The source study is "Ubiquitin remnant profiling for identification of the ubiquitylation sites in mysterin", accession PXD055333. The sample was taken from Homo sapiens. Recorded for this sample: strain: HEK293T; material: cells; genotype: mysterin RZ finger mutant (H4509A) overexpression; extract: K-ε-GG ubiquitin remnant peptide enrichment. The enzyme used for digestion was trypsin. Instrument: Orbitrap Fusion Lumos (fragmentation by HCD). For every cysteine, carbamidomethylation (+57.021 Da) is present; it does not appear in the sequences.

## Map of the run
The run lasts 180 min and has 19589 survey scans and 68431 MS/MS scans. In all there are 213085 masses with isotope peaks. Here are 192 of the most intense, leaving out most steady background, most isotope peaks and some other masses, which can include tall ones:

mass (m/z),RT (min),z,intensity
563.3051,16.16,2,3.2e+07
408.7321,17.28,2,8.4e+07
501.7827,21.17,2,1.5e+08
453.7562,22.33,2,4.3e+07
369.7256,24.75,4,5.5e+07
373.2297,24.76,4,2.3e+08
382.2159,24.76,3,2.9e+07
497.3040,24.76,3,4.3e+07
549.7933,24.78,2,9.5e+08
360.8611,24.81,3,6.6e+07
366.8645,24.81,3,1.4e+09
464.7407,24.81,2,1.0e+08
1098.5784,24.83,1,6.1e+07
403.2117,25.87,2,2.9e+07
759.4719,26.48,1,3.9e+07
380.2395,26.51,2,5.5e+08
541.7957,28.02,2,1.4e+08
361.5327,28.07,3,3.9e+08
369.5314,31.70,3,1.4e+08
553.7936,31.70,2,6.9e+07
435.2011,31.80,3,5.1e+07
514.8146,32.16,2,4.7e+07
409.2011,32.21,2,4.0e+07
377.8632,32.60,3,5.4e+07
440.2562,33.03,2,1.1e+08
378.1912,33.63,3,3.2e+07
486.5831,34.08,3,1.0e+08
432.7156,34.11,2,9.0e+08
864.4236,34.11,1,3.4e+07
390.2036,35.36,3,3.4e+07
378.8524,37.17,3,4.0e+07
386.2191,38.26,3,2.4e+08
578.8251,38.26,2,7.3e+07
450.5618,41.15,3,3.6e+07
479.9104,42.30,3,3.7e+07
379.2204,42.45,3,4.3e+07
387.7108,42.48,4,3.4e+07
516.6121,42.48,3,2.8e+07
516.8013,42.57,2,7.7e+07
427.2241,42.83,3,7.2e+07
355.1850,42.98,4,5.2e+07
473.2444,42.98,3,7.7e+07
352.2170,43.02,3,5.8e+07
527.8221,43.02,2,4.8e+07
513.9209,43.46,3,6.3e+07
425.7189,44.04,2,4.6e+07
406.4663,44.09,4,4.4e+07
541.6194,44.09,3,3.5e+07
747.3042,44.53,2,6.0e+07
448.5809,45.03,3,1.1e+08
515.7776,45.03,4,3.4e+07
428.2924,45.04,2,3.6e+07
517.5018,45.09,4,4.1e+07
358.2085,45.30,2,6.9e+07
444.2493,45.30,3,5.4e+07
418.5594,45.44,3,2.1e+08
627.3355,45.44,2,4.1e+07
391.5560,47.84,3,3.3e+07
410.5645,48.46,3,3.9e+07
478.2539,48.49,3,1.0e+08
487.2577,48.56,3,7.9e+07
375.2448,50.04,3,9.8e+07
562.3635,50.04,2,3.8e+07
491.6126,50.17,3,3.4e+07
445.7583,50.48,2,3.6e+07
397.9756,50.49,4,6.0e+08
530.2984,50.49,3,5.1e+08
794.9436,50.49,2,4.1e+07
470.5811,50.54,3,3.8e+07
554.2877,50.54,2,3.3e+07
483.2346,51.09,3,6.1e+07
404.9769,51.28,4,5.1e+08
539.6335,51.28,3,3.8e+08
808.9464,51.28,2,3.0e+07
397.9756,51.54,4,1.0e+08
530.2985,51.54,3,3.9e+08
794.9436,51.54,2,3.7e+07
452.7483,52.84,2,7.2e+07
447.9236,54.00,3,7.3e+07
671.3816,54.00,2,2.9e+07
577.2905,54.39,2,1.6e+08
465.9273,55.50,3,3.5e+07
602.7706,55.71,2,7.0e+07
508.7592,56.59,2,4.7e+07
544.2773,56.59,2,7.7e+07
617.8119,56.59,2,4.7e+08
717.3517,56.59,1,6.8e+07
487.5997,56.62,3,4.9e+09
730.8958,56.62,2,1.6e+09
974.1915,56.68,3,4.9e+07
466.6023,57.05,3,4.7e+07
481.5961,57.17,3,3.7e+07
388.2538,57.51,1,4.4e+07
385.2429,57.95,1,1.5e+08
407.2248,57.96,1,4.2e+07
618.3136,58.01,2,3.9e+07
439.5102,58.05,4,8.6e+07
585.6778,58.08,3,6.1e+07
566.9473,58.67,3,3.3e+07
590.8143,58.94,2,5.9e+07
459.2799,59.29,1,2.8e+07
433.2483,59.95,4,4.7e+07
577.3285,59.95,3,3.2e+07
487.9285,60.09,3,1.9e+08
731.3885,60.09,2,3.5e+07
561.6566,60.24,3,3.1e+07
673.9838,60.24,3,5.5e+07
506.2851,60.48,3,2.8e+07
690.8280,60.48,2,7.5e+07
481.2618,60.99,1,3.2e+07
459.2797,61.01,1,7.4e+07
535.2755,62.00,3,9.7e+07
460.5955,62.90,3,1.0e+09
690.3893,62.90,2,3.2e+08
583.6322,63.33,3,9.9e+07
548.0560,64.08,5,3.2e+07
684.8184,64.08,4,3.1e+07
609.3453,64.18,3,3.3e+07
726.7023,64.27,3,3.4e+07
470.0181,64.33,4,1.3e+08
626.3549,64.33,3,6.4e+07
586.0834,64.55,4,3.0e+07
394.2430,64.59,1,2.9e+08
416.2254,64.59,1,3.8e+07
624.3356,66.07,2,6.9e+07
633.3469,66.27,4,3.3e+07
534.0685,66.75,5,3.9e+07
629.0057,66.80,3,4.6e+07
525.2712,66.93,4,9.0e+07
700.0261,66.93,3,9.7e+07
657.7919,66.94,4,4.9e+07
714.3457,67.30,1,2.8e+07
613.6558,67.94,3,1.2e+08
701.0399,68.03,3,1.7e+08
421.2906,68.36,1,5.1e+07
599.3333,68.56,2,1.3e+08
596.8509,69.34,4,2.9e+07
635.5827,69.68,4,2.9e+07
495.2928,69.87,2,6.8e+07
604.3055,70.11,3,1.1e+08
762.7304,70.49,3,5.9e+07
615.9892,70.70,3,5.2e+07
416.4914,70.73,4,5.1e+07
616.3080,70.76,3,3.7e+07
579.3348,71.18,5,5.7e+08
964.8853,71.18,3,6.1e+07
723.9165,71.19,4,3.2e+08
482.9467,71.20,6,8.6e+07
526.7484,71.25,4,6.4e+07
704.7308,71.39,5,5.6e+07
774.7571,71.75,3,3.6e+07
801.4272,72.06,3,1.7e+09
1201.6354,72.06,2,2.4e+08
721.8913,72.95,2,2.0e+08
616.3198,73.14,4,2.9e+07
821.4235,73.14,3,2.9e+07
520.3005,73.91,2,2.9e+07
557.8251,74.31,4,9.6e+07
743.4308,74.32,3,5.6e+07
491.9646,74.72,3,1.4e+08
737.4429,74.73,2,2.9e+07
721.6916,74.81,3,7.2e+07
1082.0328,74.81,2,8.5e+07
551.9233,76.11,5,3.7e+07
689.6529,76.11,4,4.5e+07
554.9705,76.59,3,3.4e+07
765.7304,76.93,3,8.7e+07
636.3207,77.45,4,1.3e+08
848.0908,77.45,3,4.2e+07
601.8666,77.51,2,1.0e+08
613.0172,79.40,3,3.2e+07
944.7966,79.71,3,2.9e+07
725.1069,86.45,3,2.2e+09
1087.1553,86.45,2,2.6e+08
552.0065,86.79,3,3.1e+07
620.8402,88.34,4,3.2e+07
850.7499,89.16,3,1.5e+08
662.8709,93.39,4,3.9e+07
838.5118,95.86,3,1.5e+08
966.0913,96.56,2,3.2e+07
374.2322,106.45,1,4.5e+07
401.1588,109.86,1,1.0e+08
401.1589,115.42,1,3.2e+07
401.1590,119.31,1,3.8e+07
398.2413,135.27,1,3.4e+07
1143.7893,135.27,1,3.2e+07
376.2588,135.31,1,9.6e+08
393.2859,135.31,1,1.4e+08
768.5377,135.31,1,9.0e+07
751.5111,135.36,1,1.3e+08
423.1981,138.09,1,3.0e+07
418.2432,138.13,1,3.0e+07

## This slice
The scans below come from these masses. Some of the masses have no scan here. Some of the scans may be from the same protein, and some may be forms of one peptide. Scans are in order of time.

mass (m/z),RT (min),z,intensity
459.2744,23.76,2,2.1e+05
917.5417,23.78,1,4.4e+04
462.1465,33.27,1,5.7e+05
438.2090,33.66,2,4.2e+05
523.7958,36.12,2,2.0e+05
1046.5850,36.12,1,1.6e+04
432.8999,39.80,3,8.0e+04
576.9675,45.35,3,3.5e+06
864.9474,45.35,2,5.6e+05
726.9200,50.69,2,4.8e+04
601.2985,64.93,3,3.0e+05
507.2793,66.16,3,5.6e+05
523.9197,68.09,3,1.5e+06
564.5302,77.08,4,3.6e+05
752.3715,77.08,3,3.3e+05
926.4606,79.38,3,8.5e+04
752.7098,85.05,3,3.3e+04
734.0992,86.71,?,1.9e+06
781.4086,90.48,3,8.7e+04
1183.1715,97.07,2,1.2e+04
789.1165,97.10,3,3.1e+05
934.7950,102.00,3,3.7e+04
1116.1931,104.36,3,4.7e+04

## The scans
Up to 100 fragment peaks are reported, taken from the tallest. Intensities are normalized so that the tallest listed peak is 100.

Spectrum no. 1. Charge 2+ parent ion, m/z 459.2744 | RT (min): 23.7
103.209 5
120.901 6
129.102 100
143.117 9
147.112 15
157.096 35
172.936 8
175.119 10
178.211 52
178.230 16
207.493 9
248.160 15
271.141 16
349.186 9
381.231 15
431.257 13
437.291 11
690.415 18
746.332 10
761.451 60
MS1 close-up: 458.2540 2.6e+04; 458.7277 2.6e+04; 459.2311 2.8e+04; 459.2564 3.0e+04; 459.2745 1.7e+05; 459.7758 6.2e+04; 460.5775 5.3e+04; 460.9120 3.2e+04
Putative peptide: GVAK[GG]TVTK
Reliability: 98%
Other candidates: none
Annotated peaks: y1 147.112, y2 248.160, y5 690.415, y6 761.451, y6^2 381.231, b2 157.096, a2 129.102

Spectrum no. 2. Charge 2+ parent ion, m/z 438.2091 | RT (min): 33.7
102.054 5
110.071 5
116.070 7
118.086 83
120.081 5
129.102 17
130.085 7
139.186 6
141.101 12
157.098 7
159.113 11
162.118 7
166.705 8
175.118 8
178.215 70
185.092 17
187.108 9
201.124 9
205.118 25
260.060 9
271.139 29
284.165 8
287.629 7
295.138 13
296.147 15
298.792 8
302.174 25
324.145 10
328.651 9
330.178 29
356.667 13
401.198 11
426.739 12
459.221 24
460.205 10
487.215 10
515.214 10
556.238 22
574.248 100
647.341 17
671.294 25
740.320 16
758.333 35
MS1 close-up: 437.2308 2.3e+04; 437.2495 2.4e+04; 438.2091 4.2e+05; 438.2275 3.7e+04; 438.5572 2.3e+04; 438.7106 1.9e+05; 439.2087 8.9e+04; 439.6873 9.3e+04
Putative peptide: SK[GG]EDPSV
Reliability: 98%
Other candidates: none
Annotated peaks: y1 118.086, y2 205.118, y3 302.174, b2 330.178, b3 459.221, b4 574.248, b4^2 287.629, b5 671.294, b6 758.333, y2-H2O 187.108, y3-H2O 284.165, b4-H2O 556.238, b6-H2O 740.320, internal-PS-CO 157.098, internal-PS 185.092, internal-K[GG]ED 487.215, Imm-E 102.054

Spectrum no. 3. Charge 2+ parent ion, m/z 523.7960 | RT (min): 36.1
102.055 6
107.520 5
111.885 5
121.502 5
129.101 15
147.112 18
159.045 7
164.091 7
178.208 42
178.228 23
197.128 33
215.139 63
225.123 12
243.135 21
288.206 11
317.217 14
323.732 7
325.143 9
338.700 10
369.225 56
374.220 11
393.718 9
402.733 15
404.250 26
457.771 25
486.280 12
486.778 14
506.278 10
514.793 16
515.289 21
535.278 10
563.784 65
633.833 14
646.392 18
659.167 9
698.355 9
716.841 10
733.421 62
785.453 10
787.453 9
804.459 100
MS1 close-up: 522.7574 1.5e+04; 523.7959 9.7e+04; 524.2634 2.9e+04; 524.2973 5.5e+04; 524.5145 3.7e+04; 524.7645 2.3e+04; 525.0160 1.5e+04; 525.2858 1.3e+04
Putative peptide: ELASK[GG]SGLK
Reliability: 99%
Other candidates: none
Annotated peaks: y1 147.112, y3 317.217, y4 404.250, y5 646.392, y6 733.421, y7 804.459, y7^2 402.733, b2 243.135, y1-H2O 129.101, b2-H2O 225.123, a1 102.055, a2 215.139, precursor-H2O^2 514.793, precursor-NH3^2 515.289

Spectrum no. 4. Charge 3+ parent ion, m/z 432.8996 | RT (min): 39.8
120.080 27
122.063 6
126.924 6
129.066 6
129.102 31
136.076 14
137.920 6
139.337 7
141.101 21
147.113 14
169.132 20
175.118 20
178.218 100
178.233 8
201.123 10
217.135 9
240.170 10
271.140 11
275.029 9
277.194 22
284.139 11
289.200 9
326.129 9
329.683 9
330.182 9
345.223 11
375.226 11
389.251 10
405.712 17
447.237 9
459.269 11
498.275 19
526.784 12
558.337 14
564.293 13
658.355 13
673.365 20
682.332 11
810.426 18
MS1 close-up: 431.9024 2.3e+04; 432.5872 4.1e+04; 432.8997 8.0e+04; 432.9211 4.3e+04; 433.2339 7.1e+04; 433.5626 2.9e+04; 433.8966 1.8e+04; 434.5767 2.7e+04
Putative peptide: LMK[GG]HDVNLGR
Reliability: 99%
Other candidates: none
Annotated peaks: y1 175.118, y3 345.223, y4 459.269, y5 558.337, y6 673.365, y7 810.426, y7^2 405.712, y8^2 526.784, a2 217.135

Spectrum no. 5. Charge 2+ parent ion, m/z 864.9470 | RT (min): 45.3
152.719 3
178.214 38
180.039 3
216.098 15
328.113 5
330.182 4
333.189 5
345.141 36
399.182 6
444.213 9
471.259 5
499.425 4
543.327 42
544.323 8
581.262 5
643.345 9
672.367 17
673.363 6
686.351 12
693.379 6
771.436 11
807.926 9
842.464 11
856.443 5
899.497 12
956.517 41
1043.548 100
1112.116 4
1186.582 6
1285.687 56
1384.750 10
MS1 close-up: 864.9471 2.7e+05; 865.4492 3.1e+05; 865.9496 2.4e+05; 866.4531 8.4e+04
Putative peptide: TNEVK[GG]SGGAVEPLGTR
Reliability: 99%
Other candidates: none
Annotated peaks: y3 333.189, y5 543.327, y6 672.367, y7 771.436, y8 842.464, y9 899.497, y10 956.517, y11 1043.548, y12 1285.687, y12^2 643.345, y13 1384.750, b2 216.098, b3 345.141, b4 444.213, b5 686.351, b11 1186.582, b3-NH3 328.113, precursor-NH3^2 856.443, internal-EVK[GG] 471.259

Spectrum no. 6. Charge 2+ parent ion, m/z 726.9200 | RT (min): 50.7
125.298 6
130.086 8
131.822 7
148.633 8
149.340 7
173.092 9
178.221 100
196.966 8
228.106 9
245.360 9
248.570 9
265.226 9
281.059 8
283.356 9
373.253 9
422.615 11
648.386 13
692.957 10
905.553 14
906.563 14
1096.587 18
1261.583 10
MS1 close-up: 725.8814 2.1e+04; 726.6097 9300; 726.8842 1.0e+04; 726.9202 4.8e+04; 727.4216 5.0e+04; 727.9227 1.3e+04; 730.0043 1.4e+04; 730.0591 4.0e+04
Putative peptide: SAFK[GG]AVLHQPLK
Reliability: 60%
Other candidates: none of these, 40%
Annotated peaks: y8 905.553, b9 1096.587, y1-NH3 130.086, y8 iso1 906.563

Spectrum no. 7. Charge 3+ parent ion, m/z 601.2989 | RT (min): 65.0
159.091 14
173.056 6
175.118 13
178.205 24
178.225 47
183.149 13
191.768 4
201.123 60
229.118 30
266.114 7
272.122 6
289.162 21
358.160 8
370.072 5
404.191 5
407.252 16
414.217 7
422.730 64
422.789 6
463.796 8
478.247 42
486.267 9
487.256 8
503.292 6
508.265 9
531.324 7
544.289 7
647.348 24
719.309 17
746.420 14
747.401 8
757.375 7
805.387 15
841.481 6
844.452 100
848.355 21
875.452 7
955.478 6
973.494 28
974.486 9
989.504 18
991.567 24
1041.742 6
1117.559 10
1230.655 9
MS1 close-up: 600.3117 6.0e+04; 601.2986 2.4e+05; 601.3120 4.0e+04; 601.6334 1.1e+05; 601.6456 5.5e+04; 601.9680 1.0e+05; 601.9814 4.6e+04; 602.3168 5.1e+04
Putative peptide: DGVWNLQNEVTK[GG]ER
Reliability: 99%
Other candidates: none
Annotated peaks: y1 175.118, y4 647.348, y5 746.420, y6 875.452, y7 989.504, y8 1117.559, y9 1230.655, b2 173.056, b3 272.122, y11-NH3^2 757.375, b13-H2O^2 805.387, Imm-W 159.091

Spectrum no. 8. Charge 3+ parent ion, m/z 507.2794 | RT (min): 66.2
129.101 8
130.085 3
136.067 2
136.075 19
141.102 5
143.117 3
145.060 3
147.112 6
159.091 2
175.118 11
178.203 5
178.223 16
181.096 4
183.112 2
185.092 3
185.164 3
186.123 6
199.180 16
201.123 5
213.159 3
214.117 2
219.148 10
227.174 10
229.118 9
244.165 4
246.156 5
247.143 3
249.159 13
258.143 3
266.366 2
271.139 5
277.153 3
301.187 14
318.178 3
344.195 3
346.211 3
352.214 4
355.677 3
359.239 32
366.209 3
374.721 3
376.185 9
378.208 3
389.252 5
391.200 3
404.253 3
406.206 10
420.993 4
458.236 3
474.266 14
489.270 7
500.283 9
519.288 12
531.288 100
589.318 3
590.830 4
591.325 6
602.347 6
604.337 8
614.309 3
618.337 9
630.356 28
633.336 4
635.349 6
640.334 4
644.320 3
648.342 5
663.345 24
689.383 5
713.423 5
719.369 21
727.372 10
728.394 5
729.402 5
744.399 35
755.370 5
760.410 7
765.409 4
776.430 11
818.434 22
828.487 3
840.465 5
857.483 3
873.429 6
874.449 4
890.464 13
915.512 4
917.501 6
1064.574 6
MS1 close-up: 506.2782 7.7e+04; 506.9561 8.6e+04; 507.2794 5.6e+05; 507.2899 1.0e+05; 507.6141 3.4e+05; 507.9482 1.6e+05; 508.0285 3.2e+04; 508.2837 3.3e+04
Putative peptide: SGLK[GG]YINVGDLAR
Reliability: 99%
Other candidates: none
Annotated peaks: y1 175.118, y2 246.156, y3 359.239, y4 474.266, y5 531.288, y6 630.356, y7 744.399, y8 857.483, b2 145.060, b3 258.143, b4 500.283, b5 663.345, b6 776.430, b7 890.464, y7-NH3 727.372, a5 635.349, precursor^2 760.410, internal-NV-CO 186.123, internal-DL-CO 201.123, internal-NV 214.117, internal-DL 229.118, internal-YI-CO 249.159, internal-NVG 271.139, internal-YI 277.153, internal-YIN 391.200, internal-K[GG]Y 406.206, internal-LK[GG]Y 519.288, internal-K[GG]YIN 633.336, Imm-Y 136.075

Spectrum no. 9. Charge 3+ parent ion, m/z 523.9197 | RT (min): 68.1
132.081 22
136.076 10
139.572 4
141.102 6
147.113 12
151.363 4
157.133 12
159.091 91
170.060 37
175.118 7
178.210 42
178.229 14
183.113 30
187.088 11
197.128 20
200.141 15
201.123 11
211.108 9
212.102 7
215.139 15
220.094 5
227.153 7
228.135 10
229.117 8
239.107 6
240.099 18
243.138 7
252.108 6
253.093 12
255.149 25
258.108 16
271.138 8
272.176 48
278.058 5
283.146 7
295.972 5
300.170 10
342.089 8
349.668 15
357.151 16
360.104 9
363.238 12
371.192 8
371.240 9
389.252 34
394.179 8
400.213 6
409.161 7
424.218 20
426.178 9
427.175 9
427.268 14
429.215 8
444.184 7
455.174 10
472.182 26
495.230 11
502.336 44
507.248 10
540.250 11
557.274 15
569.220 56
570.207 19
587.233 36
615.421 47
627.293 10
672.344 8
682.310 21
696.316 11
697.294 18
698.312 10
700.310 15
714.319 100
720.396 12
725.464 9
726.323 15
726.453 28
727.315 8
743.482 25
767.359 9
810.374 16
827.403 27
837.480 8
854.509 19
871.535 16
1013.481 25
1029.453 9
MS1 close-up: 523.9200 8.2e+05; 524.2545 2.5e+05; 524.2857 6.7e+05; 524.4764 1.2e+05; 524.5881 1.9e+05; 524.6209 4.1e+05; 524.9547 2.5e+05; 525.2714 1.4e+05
Putative peptide: WIEQWIK[GG]DHNS
Reliability: 99%
Other candidates: none
Annotated peaks: y2 220.094, y3 357.151, y4 472.182, y5 714.319, y6 827.403, y7 1013.481, y7^2 507.248, b2 300.170, b3 429.215, b4 557.274, y5-H2O 696.316, y5-NH3 697.294, y6-NH3 810.374, b4-NH3 540.250, b5-NH3 726.323, a2 272.176, internal-IEQ 371.192, internal-K[GG]DH 495.230, Imm-W 159.091

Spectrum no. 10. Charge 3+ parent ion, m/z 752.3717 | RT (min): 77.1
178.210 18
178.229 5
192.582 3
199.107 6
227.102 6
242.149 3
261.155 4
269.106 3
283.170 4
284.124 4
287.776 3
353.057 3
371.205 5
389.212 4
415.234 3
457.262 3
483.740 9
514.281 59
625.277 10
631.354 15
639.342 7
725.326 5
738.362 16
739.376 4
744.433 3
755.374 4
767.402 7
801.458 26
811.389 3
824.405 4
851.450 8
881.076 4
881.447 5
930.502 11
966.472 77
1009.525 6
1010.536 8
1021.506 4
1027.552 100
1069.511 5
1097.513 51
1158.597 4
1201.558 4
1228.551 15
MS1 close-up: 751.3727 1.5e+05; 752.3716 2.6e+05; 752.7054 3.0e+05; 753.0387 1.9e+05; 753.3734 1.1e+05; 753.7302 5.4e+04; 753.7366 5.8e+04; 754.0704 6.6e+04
Putative peptide: AAVMHDILDMMPEGIK[GG]QNK
Reliability: 99%
Other candidates: none
Annotated peaks: y2 261.155, y3 389.212, y4 631.354, y5 744.433, y6 801.458, y7 930.502, y8 1027.552, y8^2 514.281, y9 1158.597, b3 242.149, b6 625.277, b7 738.362, b8 851.450, b9 966.472, b9^2 483.740, b10 1097.513, b11 1228.551, y3-H2O 371.205, y8-NH3 1010.536, a10 1069.511, internal-PE-CO 199.107, internal-PE 227.102, internal-MH 269.106, internal-PEG 284.124, internal-PEGIK[GG] 639.342, internal-PEGIK[GG]Q 767.402

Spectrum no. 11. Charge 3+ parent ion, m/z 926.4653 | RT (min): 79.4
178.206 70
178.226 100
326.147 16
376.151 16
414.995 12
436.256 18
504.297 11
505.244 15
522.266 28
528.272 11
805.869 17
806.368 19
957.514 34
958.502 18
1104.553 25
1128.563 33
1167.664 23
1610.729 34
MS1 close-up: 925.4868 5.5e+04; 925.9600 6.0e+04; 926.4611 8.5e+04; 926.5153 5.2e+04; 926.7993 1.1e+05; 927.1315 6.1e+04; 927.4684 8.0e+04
Putative peptide: GPGNPVPGPLAPLPDYMSEEK[GG]LQEK
Reliability: 60%
Other candidates: none of these, 40%
Annotated peaks: y8 1104.553, y12 1610.729, y12^2 805.869, y19^2 1128.563, b4 326.147, b6 522.266, b11 957.514, b13 1167.664, b6-NH3 505.244, internal-PDY 376.151, internal-PGPLA 436.256, y12^2 iso1 806.368

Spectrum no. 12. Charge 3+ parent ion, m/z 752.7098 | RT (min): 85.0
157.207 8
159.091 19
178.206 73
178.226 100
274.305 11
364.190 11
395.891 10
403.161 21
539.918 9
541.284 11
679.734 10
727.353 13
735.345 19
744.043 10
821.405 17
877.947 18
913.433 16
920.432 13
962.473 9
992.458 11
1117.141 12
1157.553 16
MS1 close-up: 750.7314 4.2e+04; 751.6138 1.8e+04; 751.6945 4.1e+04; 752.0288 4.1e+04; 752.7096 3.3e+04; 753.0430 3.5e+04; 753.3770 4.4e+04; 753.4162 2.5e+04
Putative peptide: [Gln->pyro-Glu]-QYQVLK[GG]QNPFWWTHQR
Reliability: 90%
Other candidates: none
Annotated peaks: y4 541.284, y5 727.353, y5^2 364.190, y6 913.433, y8 1157.553, y11^2 821.405, y12^2 877.947, b3 403.161, Imm-W 159.091

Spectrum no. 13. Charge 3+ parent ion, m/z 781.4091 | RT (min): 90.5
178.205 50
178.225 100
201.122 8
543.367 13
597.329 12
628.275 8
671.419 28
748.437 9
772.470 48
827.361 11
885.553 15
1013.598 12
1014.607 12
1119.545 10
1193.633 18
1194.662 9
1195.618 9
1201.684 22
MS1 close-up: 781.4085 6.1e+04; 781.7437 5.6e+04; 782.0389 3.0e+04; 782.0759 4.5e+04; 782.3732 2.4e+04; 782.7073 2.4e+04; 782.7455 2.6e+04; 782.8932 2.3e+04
Putative peptide: GK[GG]EDPWNSITSGALTGAILAAR
Reliability: 90%
Other candidates: none
Annotated peaks: y5 543.367, y7 671.419, y8 772.470, y9 885.553, y11 1013.598, y13 1201.684, b6 827.361, y11 iso1 1014.607

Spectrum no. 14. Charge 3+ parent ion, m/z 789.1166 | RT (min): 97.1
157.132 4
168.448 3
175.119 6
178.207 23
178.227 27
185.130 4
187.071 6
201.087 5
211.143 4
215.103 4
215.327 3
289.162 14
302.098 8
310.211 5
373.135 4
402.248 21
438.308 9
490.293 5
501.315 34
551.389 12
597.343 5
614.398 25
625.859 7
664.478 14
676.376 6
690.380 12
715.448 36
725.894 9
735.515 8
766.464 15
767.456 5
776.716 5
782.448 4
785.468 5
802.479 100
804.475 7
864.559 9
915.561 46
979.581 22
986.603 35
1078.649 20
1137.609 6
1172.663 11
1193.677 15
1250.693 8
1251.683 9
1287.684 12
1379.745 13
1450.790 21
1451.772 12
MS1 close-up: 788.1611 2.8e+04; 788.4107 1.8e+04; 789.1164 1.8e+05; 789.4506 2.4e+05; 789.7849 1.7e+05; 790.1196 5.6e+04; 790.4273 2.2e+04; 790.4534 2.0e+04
Putative peptide: KPLVIIAEDVDGEALSTLVLNR
Reliability: 99%
Other candidates: none
Annotated peaks: y1 175.119, y2 289.162, y3 402.248, y4 501.315, y5 614.398, y6 715.448, y7 802.479, y8 915.561, y9 986.603, y11 1172.663, y12 1287.684, y19^3 676.376, b4 438.308, b5 551.389, b6 664.478, b7 735.515, b8 864.559, b9 979.581, b9^2 490.293, b10 1078.649, b11 1193.677, b11^2 597.343, b12 1250.693, b12^2 625.859, b13 1379.745, b13^2 690.380, b14 1450.790, b14^2 725.894, b15^2 782.448, b4-NH3^2 211.143, internal-IA-CO 157.132, internal-IA 185.130, internal-GE 187.071, internal-AE 201.087, internal-DV 215.103, internal-DGE 302.098, internal-PLV 310.211, internal-DGEA 373.135

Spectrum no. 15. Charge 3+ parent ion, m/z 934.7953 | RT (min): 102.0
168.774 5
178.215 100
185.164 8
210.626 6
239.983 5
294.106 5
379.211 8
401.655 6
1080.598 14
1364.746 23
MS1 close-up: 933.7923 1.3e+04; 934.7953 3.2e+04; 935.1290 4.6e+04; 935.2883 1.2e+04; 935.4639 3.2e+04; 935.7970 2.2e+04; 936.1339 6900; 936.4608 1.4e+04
Putative peptide: IVDDCGGAFTMGTIGGGIFQAIK[GG]GFR
Reliability: 60%
Other candidates: none of these, 40%
Annotated peaks: y3 379.211, y8 1080.598, y12 1364.746, a2 185.164

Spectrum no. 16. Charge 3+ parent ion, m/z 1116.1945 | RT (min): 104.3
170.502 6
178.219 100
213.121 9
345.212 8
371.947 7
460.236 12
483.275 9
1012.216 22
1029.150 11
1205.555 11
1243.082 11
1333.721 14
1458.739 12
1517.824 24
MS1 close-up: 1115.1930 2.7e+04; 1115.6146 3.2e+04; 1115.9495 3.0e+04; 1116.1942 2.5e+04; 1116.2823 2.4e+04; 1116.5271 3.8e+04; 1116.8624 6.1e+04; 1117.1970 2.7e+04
Putative peptide: IMQSSSEVGYDAMAGDFVNMVEK[GG]GIIDPTK
Reliability: 60%
Other candidates: none of these, 40%
Annotated peaks: y3 345.212, y4 460.236, y12 1458.739, y22^2 1243.082, y21-H2O^2 1205.555

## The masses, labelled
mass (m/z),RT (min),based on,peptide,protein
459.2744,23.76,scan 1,GVAK[GG]TVTK,PRPF8
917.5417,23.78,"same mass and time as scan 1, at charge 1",GVAK[GG]TVTK,PRPF8
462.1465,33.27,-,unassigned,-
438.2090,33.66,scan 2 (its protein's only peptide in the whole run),SK[GG]EDPSV,KIAA2013 (rests on one peptide)
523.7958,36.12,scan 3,ELASK[GG]SGLK,AK6
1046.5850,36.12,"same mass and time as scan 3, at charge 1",ELASK[GG]SGLK,AK6
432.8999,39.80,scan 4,LMK[GG]HDVNLGR,PRPF8
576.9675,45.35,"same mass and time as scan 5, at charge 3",TNEVK[GG]SGGAVEPLGTR,ZPR1
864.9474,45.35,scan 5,TNEVK[GG]SGGAVEPLGTR,ZPR1
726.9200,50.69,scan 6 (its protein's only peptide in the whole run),SAFK[GG]AVLHQPLK (uncertain),"SEC24D, if the peptide is right (rests on one peptide)"
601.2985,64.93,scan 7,DGVWNLQNEVTK[GG]ER,PRPF8
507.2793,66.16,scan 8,SGLK[GG]YINVGDLAR,AK6
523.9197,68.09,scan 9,WIEQWIK[GG]DHNS,AK6
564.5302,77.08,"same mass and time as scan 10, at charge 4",AAVMHDILDMMPEGIK[GG]QNK,PRPF8
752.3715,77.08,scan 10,AAVMHDILDMMPEGIK[GG]QNK,PRPF8
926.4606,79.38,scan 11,GPGNPVPGPLAPLPDYMSEEK[GG]LQEK (uncertain),"PRPF8, if the peptide is right"
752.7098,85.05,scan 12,[Gln->pyro-Glu]-QYQVLK[GG]QNPFWWTHQR,PRPF8
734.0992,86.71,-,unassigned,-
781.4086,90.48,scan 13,GK[GG]EDPWNSITSGALTGAILAAR,TIMM17A
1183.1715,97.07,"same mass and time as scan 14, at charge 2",KPLVIIAEDVDGEALSTLVLNR,HSPD1
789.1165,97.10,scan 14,KPLVIIAEDVDGEALSTLVLNR,HSPD1
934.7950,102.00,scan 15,IVDDCGGAFTMGTIGGGIFQAIK[GG]GFR (uncertain),"TIMM17A, if the peptide is right"
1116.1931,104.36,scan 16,IMQSSSEVGYDAMAGDFVNMVEK[GG]GIIDPTK (uncertain),"HSPD1, if the peptide is right"

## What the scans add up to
- Scans 1, 4, 7, 10 and 12: 5 peptides of Pre-mRNA-processing-splicing factor 8 (PRPF8, Q6P2Q9). These scans cover residues 667-674, 687-705, 1142-1151, 1211-1224 and 1444-1459 of its 2335 residues. Scan 11 may belong here too.
- Scans 3, 8 and 9: 3 peptides of Adenylate kinase isoenzyme 6 (AK6, Q9Y3D8). These scans cover residues 22-39 and 162-172 of its 172 residues.